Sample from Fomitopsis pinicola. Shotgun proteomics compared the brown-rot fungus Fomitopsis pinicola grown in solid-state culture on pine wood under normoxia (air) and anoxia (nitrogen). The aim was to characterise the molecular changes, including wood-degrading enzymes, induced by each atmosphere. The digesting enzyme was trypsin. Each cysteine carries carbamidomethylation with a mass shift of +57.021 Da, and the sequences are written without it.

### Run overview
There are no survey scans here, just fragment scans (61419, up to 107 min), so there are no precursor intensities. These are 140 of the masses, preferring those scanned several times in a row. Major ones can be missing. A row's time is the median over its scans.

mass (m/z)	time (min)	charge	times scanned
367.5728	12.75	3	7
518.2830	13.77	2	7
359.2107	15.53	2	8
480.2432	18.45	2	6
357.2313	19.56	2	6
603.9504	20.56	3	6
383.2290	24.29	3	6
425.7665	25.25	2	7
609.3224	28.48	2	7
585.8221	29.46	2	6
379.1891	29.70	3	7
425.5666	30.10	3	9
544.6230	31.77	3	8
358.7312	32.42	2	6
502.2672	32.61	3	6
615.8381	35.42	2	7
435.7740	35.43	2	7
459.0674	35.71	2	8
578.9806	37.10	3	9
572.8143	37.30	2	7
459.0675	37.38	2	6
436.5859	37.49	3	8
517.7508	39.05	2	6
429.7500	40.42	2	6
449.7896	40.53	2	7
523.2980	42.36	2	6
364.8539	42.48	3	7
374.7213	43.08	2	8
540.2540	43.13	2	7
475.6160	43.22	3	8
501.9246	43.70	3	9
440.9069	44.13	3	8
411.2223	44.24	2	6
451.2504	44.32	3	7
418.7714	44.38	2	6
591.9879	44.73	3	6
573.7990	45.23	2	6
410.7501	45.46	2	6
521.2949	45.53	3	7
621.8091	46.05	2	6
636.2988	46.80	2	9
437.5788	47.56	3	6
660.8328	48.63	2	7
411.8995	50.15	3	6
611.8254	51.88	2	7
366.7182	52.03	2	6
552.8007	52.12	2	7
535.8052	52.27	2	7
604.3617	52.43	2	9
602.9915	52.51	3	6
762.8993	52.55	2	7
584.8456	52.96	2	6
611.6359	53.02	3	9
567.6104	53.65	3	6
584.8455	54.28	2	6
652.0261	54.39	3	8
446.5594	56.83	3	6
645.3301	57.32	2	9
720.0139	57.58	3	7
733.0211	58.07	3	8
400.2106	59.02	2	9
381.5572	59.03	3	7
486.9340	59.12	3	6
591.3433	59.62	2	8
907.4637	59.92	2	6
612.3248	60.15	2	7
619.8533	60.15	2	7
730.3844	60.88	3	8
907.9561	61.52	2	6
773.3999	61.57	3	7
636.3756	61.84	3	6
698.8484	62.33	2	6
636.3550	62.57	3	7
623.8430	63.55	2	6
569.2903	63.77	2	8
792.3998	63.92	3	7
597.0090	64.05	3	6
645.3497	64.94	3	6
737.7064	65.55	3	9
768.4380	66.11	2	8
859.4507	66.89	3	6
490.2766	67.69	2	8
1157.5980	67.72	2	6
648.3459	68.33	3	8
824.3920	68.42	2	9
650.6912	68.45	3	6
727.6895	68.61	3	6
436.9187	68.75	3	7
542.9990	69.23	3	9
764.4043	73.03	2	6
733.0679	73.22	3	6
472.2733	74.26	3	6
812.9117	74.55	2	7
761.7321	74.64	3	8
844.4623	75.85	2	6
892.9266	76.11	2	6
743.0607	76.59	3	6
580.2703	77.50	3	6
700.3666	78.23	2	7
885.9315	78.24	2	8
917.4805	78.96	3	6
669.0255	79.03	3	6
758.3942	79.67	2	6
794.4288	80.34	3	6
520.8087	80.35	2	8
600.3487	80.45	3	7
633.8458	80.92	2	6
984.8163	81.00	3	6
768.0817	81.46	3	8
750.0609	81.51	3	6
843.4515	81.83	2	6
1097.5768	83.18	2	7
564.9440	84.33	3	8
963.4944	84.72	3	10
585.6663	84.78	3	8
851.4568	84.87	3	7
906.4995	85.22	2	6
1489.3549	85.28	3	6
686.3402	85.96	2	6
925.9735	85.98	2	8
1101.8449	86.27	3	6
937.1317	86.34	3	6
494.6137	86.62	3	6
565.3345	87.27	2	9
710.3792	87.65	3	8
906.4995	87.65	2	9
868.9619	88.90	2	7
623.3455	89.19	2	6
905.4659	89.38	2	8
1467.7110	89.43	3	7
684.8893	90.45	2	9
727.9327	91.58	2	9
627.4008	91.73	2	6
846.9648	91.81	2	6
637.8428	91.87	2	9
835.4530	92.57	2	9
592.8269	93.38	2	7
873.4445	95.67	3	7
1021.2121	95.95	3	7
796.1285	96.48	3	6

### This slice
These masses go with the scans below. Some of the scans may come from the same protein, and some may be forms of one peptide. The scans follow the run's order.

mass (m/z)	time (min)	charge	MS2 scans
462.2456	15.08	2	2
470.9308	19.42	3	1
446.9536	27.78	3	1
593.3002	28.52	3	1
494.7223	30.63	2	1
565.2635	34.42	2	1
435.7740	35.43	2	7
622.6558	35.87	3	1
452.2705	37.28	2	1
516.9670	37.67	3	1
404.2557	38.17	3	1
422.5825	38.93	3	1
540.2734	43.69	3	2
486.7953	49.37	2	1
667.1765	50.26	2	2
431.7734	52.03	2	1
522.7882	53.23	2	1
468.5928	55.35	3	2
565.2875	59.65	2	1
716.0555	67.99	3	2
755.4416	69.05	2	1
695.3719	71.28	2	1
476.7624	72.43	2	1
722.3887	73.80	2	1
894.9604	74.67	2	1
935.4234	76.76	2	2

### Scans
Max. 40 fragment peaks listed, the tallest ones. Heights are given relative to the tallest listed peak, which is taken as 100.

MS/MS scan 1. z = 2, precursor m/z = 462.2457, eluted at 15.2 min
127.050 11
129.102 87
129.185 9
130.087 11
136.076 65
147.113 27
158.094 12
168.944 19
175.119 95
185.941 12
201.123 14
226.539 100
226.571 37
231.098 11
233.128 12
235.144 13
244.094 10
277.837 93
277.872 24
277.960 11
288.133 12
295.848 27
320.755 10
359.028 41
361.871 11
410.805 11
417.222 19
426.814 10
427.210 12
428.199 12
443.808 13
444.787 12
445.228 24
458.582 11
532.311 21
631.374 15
Matched peaks: -
Suggested sequence: no peptide assigned

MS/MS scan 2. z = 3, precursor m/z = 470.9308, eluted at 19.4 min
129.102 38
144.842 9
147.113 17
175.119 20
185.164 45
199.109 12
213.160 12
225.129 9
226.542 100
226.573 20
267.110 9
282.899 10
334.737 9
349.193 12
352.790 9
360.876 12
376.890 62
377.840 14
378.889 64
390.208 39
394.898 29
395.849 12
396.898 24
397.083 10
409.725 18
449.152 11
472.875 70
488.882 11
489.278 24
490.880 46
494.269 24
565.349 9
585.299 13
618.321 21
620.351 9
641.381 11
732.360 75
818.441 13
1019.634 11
Matched peaks: [(147.113, "y1"), (349.193, "y3"), (620.351, "y6"), (818.441, "y8"), (409.725, "y8++"), (494.269, "b4"), (129.102, "y1-H2O")]
Suggested sequence: KVEHVPTGTIMAK [90%]
Protein: Protein kinase domain-containing protein (FOMPIDRAFT_1039674, S8EM92, Fomitopsis schrenkii)

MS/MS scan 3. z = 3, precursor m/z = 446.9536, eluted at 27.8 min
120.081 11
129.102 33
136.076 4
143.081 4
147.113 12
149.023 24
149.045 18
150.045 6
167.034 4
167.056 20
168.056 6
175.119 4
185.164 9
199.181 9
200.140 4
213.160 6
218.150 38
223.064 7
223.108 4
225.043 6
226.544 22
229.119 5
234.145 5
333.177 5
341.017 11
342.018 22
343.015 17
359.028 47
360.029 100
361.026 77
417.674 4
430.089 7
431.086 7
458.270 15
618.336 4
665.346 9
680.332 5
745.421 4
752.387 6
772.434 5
Matched peaks: [(175.119, "y1"), (458.270, "y4"), (772.434, "y7")]
Suggested sequence: KIVLIDAKPSVR [90%]
Protein: Protein kinase domain-containing protein (FOMPIDRAFT_1039674, S8EM92, Fomitopsis schrenkii)

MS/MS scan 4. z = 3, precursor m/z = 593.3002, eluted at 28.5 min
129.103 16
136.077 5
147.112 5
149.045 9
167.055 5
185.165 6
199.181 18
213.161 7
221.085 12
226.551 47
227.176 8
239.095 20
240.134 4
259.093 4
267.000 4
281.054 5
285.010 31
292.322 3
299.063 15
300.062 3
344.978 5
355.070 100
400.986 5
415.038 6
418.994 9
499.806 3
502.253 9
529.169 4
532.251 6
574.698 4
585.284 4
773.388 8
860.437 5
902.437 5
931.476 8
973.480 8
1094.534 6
Matched peaks: [(147.112, "y1"), (502.253, "y4"), (860.437, "y7"), (931.476, "y8"), (1094.534, "y9"), (227.176, "b2"), (129.103, "y1-H2O"), (199.181, "a2"), (136.077, "imm Y")]
Suggested sequence: LLEQEAYATEKPEEK [90%]
Protein: PRP1 splicing factor N-terminal domain-containing protein (FOMPIDRAFT_1155763, S8EQ28, Fomitopsis schrenkii)

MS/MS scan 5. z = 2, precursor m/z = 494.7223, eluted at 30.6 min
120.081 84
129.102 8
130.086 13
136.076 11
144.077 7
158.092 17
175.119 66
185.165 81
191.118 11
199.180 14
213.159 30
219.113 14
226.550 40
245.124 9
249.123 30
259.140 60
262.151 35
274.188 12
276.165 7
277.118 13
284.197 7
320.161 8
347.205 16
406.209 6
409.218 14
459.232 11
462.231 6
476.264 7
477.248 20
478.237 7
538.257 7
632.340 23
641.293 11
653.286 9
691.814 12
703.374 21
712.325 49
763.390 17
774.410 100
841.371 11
Matched peaks: [(175.119, "y1"), (262.151, "y2"), (712.325, "y6"), (841.371, "y7"), (277.118, "b2"), (158.092, "y1-NH3"), (245.124, "y2-NH3"), (249.123, "a2"), (120.081, "imm F")]
Suggested sequence: FESFTDSR [95%]
Protein: NAD-binding protein (FOMPIDRAFT_153578, S8FIU1, Fomitopsis schrenkii)
Another precursor seems to contribute: VIAAGLDATR, 2+, precursor 493.79. Ions: b2 213.159, y2 276.165, b3 284.197, y3 347.205, y4 462.231, y6 632.340, y7 703.374, y8 774.410

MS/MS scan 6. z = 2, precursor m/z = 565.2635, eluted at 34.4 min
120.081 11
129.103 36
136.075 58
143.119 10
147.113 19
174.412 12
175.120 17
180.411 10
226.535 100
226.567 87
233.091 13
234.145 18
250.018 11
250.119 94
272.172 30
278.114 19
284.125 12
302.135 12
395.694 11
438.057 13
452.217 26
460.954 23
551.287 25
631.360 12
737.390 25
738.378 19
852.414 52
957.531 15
Matched peaks: [(147.113, "y1"), (234.145, "y2"), (452.217, "y4"), (551.287, "y5"), (737.390, "y7"), (852.414, "y8"), (278.114, "b2"), (129.103, "y1-H2O"), (250.119, "a2"), (284.125, "int. DSV-H2O"), (302.135, "int. DSV"), (136.075, "imm Y")]
Suggested sequence: NYDSVVSMSK [99%]
Protein: NAD-binding protein (FOMPIDRAFT_153578, S8FIU1, Fomitopsis schrenkii)

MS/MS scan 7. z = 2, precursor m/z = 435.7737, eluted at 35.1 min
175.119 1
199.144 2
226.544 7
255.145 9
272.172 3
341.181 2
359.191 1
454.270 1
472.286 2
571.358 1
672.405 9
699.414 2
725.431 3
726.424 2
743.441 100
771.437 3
Matched peaks: [(175.119, "y1"), (571.358, "y5"), (672.405, "y6"), (199.144, "b2")]
Suggested sequence: VVTPVVTR [75%]
Protein: Uncharacterized protein (DAEQUDRAFT_810829, A0A165QYK5, Daedalea quercina), if the peptide is right

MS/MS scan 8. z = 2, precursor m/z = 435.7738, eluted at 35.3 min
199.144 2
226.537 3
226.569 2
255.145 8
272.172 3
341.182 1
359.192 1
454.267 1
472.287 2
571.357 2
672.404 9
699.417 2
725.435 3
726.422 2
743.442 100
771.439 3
Matched peaks: [(571.357, "y5"), (672.404, "y6"), (199.144, "b2")]
Suggested sequence: VVTPVVTR [65%]
Protein: Uncharacterized protein (DAEQUDRAFT_810829, A0A165QYK5, Daedalea quercina), if the peptide is right

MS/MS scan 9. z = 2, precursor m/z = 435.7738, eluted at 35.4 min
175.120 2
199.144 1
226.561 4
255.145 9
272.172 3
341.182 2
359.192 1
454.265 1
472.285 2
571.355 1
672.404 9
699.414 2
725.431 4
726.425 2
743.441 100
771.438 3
Matched peaks: [(175.120, "y1"), (571.355, "y5"), (672.404, "y6"), (199.144, "b2")]
Suggested sequence: VVTPVVTR [75%]
Protein: Uncharacterized protein (DAEQUDRAFT_810829, A0A165QYK5, Daedalea quercina), if the peptide is right

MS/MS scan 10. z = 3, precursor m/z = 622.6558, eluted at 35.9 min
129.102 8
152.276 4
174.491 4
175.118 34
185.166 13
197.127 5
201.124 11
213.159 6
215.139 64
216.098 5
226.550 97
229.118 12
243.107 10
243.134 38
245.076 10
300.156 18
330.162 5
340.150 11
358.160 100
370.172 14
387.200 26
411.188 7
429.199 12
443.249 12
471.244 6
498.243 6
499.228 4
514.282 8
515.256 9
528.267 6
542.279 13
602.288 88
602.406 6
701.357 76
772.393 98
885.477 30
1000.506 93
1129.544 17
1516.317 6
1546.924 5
Matched peaks: -
Suggested sequence: unidentified
Several fragments fit a peptide of similar m/z: LEDLAVSQPDR, 2+, precursor 621.82. Ions: y1 175.118, b2 243.134, b3 358.160, y3 387.200, b4 471.244, y4 515.256, b5 542.279, y5 602.288, y6 701.357, y7 772.393, y8 885.477, y9 1000.506, y10 1129.544

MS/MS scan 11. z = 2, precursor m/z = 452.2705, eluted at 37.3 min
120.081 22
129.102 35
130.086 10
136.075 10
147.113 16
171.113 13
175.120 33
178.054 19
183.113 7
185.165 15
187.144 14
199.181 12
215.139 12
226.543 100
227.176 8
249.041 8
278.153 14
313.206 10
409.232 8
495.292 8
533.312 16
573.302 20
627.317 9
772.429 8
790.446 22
Matched peaks: [(147.113, "y1"), (278.153, "y2"), (533.312, "y5"), (790.446, "y8"), (171.113, "b2"), (129.102, "y1-H2O"), (130.086, "y1-NH3"), (772.429, "y8-H2O")]
Suggested sequence: IGTVVGVMK [95%]
Protein: Adenylosuccinate synthetase (FOMPIDRAFT_162664, S8EWA9, Fomitopsis schrenkii)

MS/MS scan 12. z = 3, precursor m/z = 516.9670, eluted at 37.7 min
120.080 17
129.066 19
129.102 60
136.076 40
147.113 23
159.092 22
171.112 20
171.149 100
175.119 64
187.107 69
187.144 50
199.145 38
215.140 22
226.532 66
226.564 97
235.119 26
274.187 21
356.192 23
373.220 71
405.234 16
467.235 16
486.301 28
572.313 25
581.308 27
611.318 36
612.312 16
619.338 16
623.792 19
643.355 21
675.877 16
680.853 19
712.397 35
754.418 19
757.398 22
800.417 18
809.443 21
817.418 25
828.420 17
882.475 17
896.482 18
Matched peaks: [(147.113, "y1"), (754.418, "y7"), (882.475, "y8"), (619.338, "y12++"), (675.877, "y13++"), (199.145, "b2"), (129.102, "y1-H2O"), (643.355, "b13-H2O++"), (171.149, "a2")]
Suggested sequence: VVLANAVQHVGQSVK [90%]
Protein: PRP1 splicing factor N-terminal domain-containing protein (FOMPIDRAFT_1155763, S8EQ28, Fomitopsis schrenkii)

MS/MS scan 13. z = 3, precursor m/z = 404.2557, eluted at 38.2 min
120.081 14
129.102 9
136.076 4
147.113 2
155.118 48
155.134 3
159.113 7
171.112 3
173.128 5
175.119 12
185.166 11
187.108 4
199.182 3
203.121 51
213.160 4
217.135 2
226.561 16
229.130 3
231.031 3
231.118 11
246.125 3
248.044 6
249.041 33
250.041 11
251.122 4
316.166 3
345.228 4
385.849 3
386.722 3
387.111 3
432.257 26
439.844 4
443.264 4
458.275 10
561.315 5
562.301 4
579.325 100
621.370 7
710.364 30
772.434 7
Compared with scan 3, this peptide measures about 128.09 Da lighter. Recurring here: scan 3's y1, y4 and y7.
Matched peaks: [(175.119, "y1"), (458.275, "y4"), (772.434, "y7"), (386.722, "y7++"), (443.264, "y8++"), (213.160, "b2"), (185.166, "a2")]
Suggested sequence: IVLIDAKPSVR [90%]
Protein: Protein kinase domain-containing protein (FOMPIDRAFT_1039674, S8EM92, Fomitopsis schrenkii)
Another precursor seems to contribute: VMFSVAR, 2+, precursor 405.22. Ions: b2 231.118, y3 345.228, y4 432.257, y5 579.325, y6 710.364

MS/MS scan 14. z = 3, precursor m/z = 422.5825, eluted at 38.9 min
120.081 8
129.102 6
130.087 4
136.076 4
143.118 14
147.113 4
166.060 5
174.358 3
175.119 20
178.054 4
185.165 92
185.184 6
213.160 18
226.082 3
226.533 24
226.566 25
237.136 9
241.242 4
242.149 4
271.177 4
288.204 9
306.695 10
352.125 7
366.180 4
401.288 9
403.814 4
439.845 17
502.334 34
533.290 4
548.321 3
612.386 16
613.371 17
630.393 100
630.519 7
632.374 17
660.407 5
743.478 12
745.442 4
Matched peaks: [(175.119, "y1"), (288.204, "y2"), (401.288, "y3"), (502.334, "y4"), (660.407, "y6"), (548.321, "y10++"), (271.177, "y2-NH3"), (143.118, "a2")]
Suggested sequence: GLLQGHSATLLR [99%]
Protein: Mitochondrial carrier (DAEQUDRAFT_699459, A0A165L546, Daedalea quercina)

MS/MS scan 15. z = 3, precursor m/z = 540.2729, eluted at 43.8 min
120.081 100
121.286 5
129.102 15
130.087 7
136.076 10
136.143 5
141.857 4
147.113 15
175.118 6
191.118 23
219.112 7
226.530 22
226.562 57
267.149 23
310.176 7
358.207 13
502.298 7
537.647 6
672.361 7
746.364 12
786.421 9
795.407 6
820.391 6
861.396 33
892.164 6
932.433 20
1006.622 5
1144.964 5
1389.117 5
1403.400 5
Matched peaks: -
Suggested sequence: unknown

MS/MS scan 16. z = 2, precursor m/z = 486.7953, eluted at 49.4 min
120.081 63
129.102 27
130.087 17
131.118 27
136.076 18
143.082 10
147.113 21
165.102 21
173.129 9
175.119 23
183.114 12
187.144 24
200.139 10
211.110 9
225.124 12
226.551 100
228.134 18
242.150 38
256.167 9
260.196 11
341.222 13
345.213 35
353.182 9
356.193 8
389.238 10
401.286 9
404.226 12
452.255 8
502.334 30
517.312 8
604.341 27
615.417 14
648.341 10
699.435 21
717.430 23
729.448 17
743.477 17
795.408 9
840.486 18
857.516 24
Matched peaks: [(175.119, "y1"), (404.226, "y4"), (517.312, "y5"), (604.341, "y6"), (717.430, "y7"), (143.082, "b2"), (256.167, "b3")]
Suggested sequence: AALLSIAGTR [90%]
Protein: OPT superfamily oligopeptide transporter (DAEQUDRAFT_686696, A0A165SEL3, Daedalea quercina)

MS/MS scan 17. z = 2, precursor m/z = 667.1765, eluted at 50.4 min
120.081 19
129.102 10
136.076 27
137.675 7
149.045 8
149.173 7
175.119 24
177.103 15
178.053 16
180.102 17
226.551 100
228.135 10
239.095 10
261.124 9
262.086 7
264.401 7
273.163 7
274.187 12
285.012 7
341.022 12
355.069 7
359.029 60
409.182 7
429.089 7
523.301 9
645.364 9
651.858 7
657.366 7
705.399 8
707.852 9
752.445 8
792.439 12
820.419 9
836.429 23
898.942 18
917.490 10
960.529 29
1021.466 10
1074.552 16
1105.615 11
Matched peaks: -
Suggested sequence: not identified

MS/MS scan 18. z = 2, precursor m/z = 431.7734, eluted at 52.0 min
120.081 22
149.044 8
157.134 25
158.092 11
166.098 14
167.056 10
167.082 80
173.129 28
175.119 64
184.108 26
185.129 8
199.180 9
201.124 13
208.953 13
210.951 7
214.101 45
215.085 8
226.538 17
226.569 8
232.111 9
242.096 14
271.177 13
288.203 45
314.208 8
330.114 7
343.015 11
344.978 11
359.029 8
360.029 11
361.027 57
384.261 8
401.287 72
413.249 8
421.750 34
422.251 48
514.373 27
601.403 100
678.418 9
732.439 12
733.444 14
Matched peaks: -
Suggested sequence: unidentified

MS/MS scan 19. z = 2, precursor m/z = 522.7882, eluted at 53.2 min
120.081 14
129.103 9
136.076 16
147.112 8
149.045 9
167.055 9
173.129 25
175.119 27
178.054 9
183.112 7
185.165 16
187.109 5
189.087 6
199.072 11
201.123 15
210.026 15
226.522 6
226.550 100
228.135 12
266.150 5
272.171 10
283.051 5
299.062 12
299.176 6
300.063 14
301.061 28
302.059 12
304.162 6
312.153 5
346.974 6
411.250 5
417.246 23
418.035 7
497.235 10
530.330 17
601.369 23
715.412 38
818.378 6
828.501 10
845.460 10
Matched peaks: [(175.119, "y1"), (304.162, "y2"), (417.246, "y3"), (530.330, "y4"), (601.369, "y5"), (715.412, "y6"), (828.501, "y7"), (199.072, "b2-H2O"), (312.153, "b3-H2O"), (497.235, "b5-H2O"), (189.087, "a2")]
Suggested sequence: ESLNAILER [99%]
Protein: PRP1 splicing factor N-terminal domain-containing protein (FOMPIDRAFT_1155763, S8EQ28, Fomitopsis schrenkii)

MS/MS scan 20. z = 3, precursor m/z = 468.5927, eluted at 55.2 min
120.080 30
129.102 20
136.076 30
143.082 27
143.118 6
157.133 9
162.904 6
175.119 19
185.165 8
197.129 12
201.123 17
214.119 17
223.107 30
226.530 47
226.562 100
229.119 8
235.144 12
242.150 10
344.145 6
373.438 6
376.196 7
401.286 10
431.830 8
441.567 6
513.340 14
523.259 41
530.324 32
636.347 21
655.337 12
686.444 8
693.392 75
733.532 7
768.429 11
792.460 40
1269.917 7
Matched peaks: [(175.119, "y1"), (376.196, "y3"), (523.259, "y4"), (636.347, "y5"), (229.119, "b2"), (655.337, "b6"), (768.429, "b7"), (201.123, "a2"), (120.080, "imm F")]
Suggested sequence: DIKPSNILFNSR [99%]
Protein: Protein kinase domain-containing protein (FOMPIDRAFT_1039674, S8EM92, Fomitopsis schrenkii)

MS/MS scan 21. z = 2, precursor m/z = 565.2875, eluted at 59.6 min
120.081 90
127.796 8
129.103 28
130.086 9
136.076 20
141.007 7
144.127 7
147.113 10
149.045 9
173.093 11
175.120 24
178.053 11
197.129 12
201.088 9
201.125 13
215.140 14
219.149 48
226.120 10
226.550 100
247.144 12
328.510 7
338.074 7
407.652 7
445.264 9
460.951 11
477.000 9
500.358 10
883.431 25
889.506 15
Matched peaks: -
Suggested sequence: unassigned

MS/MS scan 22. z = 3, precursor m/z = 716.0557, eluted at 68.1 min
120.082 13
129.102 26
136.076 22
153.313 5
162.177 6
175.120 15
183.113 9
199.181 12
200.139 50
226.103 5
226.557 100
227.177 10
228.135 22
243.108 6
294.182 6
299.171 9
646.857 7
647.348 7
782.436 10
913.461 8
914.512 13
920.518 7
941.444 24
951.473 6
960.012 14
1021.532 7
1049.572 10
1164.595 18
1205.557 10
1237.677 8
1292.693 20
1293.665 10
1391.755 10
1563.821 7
Matched peaks: [(175.120, "y1"), (920.518, "y7"), (1049.572, "y8"), (1164.595, "y9"), (1292.693, "y10"), (646.857, "y10++"), (1391.755, "y11"), (1563.821, "y13"), (782.436, "y13++"), (960.012, "y17++"), (228.135, "b2"), (299.171, "b3"), (200.139, "a2"), (243.108, "int. ANG"), (136.076, "imm Y")]
Suggested sequence: NLANGLTAVKDEQEYIVIR [99%]
Protein: GOLD domain-containing protein (FOMPIDRAFT_1153922, S8EV47, Fomitopsis schrenkii)

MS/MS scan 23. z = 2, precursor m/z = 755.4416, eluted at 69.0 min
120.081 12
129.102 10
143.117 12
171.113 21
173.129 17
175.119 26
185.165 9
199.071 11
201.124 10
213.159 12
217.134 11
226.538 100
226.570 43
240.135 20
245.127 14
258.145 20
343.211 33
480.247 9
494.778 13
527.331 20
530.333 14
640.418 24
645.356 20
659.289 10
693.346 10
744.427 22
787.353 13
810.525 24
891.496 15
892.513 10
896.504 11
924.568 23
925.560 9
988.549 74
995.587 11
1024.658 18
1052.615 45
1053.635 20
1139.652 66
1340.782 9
Matched peaks: -
Suggested sequence: not identified

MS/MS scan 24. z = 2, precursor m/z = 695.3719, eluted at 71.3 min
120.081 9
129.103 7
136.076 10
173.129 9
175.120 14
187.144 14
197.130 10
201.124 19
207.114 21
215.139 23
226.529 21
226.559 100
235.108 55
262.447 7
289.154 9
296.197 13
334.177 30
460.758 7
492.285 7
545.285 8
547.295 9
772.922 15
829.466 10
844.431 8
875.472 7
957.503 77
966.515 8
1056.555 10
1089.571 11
Matched peaks: [(175.120, "y1"), (957.503, "y9"), (235.108, "b2"), (334.177, "b3"), (207.114, "a2"), (296.197, "int. VVP"), (120.081, "imm F")]
Suggested sequence: SFVVPDSVIVGDR [90%]
Protein: PRP1 splicing factor N-terminal domain-containing protein (FOMPIDRAFT_1155763, S8EQ28, Fomitopsis schrenkii)

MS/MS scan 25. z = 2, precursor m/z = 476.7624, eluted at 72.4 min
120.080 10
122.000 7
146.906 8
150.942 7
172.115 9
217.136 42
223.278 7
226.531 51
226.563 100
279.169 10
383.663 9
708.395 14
Matched peaks: [(708.395, "y6"), (217.136, "a2"), (120.080, "imm F")]
Suggested sequence: MLFDSLVK [60%]
Protein: PRP1 splicing factor N-terminal domain-containing protein (FOMPIDRAFT_1155763, S8EQ28, Fomitopsis schrenkii), if the peptide is right

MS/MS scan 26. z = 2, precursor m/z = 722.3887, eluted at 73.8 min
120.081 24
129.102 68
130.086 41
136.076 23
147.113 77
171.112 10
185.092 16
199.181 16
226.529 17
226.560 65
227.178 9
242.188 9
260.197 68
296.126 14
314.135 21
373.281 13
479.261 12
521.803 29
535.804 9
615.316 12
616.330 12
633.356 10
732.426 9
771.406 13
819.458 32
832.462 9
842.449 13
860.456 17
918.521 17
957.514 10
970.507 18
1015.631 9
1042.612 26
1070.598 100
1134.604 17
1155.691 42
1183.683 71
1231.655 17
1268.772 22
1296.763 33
Matched peaks: -
Suggested sequence: no peptide assigned

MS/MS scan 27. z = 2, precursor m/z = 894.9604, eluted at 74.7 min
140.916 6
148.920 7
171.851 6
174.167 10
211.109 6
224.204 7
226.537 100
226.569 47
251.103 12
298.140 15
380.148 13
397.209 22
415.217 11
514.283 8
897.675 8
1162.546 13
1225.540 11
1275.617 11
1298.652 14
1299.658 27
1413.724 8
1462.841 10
Matched peaks: [(1162.546, "y11"), (1275.617, "y12"), (415.217, "b4"), (514.283, "b5"), (211.109, "b2-H2O"), (298.140, "b3-H2O"), (397.209, "b4-H2O")]
Suggested sequence: [Acetyl]-SVSVVLGTQWGDEGKGK [60%]
Protein: Adenylosuccinate synthetase (FOMPIDRAFT_162664, S8EWA9, Fomitopsis schrenkii), if the peptide is right

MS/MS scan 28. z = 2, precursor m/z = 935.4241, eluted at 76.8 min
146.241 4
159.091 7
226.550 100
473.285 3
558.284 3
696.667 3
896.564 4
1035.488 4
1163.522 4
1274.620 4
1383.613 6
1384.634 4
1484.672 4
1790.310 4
Matched peaks: [(1035.488, "y8"), (1163.522, "y9"), (1383.613, "y11"), (1484.672, "y12"), (159.091, "imm W")]
Suggested sequence: AAGWTGYQDTWESLER [90%]
Protein: NAD-binding protein (FOMPIDRAFT_153578, S8FIU1, Fomitopsis schrenkii)

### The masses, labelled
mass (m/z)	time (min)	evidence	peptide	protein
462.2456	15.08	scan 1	unassigned	-
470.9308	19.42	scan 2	KVEHVPTGTIMAK	Protein kinase domain-containing protein (S8EM92)
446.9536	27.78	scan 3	KIVLIDAKPSVR	Protein kinase domain-containing protein (S8EM92)
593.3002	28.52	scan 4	LLEQEAYATEKPEEK	PRP1 splicing factor N-terminal domain-containing protein (S8EQ28)
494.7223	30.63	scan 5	FESFTDSR	NAD-binding protein (S8FIU1)
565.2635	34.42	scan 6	NYDSVVSMSK	NAD-binding protein (S8FIU1)
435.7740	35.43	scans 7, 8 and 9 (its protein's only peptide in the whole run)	VVTPVVTR (uncertain)	Uncharacterized protein (A0A165QYK5), if the peptide is right (rests on one peptide)
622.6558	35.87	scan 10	unassigned	-
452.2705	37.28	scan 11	IGTVVGVMK	Adenylosuccinate synthetase (S8EWA9)
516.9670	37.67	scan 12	VVLANAVQHVGQSVK	PRP1 splicing factor N-terminal domain-containing protein (S8EQ28)
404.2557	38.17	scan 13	IVLIDAKPSVR	Protein kinase domain-containing protein (S8EM92)
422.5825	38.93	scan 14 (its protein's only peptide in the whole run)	GLLQGHSATLLR	Mitochondrial carrier (A0A165L546) (rests on one peptide)
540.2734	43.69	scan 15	unassigned	-
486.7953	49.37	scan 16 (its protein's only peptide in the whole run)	AALLSIAGTR	OPT superfamily oligopeptide transporter (A0A165SEL3) (rests on one peptide)
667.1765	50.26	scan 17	unassigned	-
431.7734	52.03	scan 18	unassigned	-
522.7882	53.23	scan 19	ESLNAILER	PRP1 splicing factor N-terminal domain-containing protein (S8EQ28)
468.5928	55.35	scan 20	DIKPSNILFNSR	Protein kinase domain-containing protein (S8EM92)
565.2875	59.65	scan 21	unassigned	-
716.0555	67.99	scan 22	NLANGLTAVKDEQEYIVIR	GOLD domain-containing protein (S8EV47)
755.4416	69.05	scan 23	unassigned	-
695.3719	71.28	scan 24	SFVVPDSVIVGDR	PRP1 splicing factor N-terminal domain-containing protein (S8EQ28)
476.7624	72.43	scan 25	MLFDSLVK (uncertain)	PRP1 splicing factor N-terminal domain-containing protein (S8EQ28), if the peptide is right
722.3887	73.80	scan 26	unassigned	-
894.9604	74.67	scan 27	[Acetyl]-SVSVVLGTQWGDEGKGK (uncertain)	Adenylosuccinate synthetase (S8EWA9), if the peptide is right
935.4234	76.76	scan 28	AAGWTGYQDTWESLER	NAD-binding protein (S8FIU1)

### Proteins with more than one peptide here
- Scans 2, 3, 13 and 20: 4 peptides of Protein kinase domain-containing protein (FOMPIDRAFT_1039674, S8EM92, Fomitopsis schrenkii). These scans cover residues 142-166 and 248-259 of its 443 residues.
- Scans 4, 12, 19 and 24: 4 peptides of PRP1 splicing factor N-terminal domain-containing protein (FOMPIDRAFT_1155763, S8EQ28, Fomitopsis schrenkii). These scans cover residues 165-177, 331-345, 445-459 and 575-583 of its 922 residues. Scan 25 may belong here too.
- Scans 5, 6 and 28: 3 peptides of NAD-binding protein (FOMPIDRAFT_153578, S8FIU1, Fomitopsis schrenkii). These scans cover residues 220-227, 361-370 and 373-388 of its 413 residues.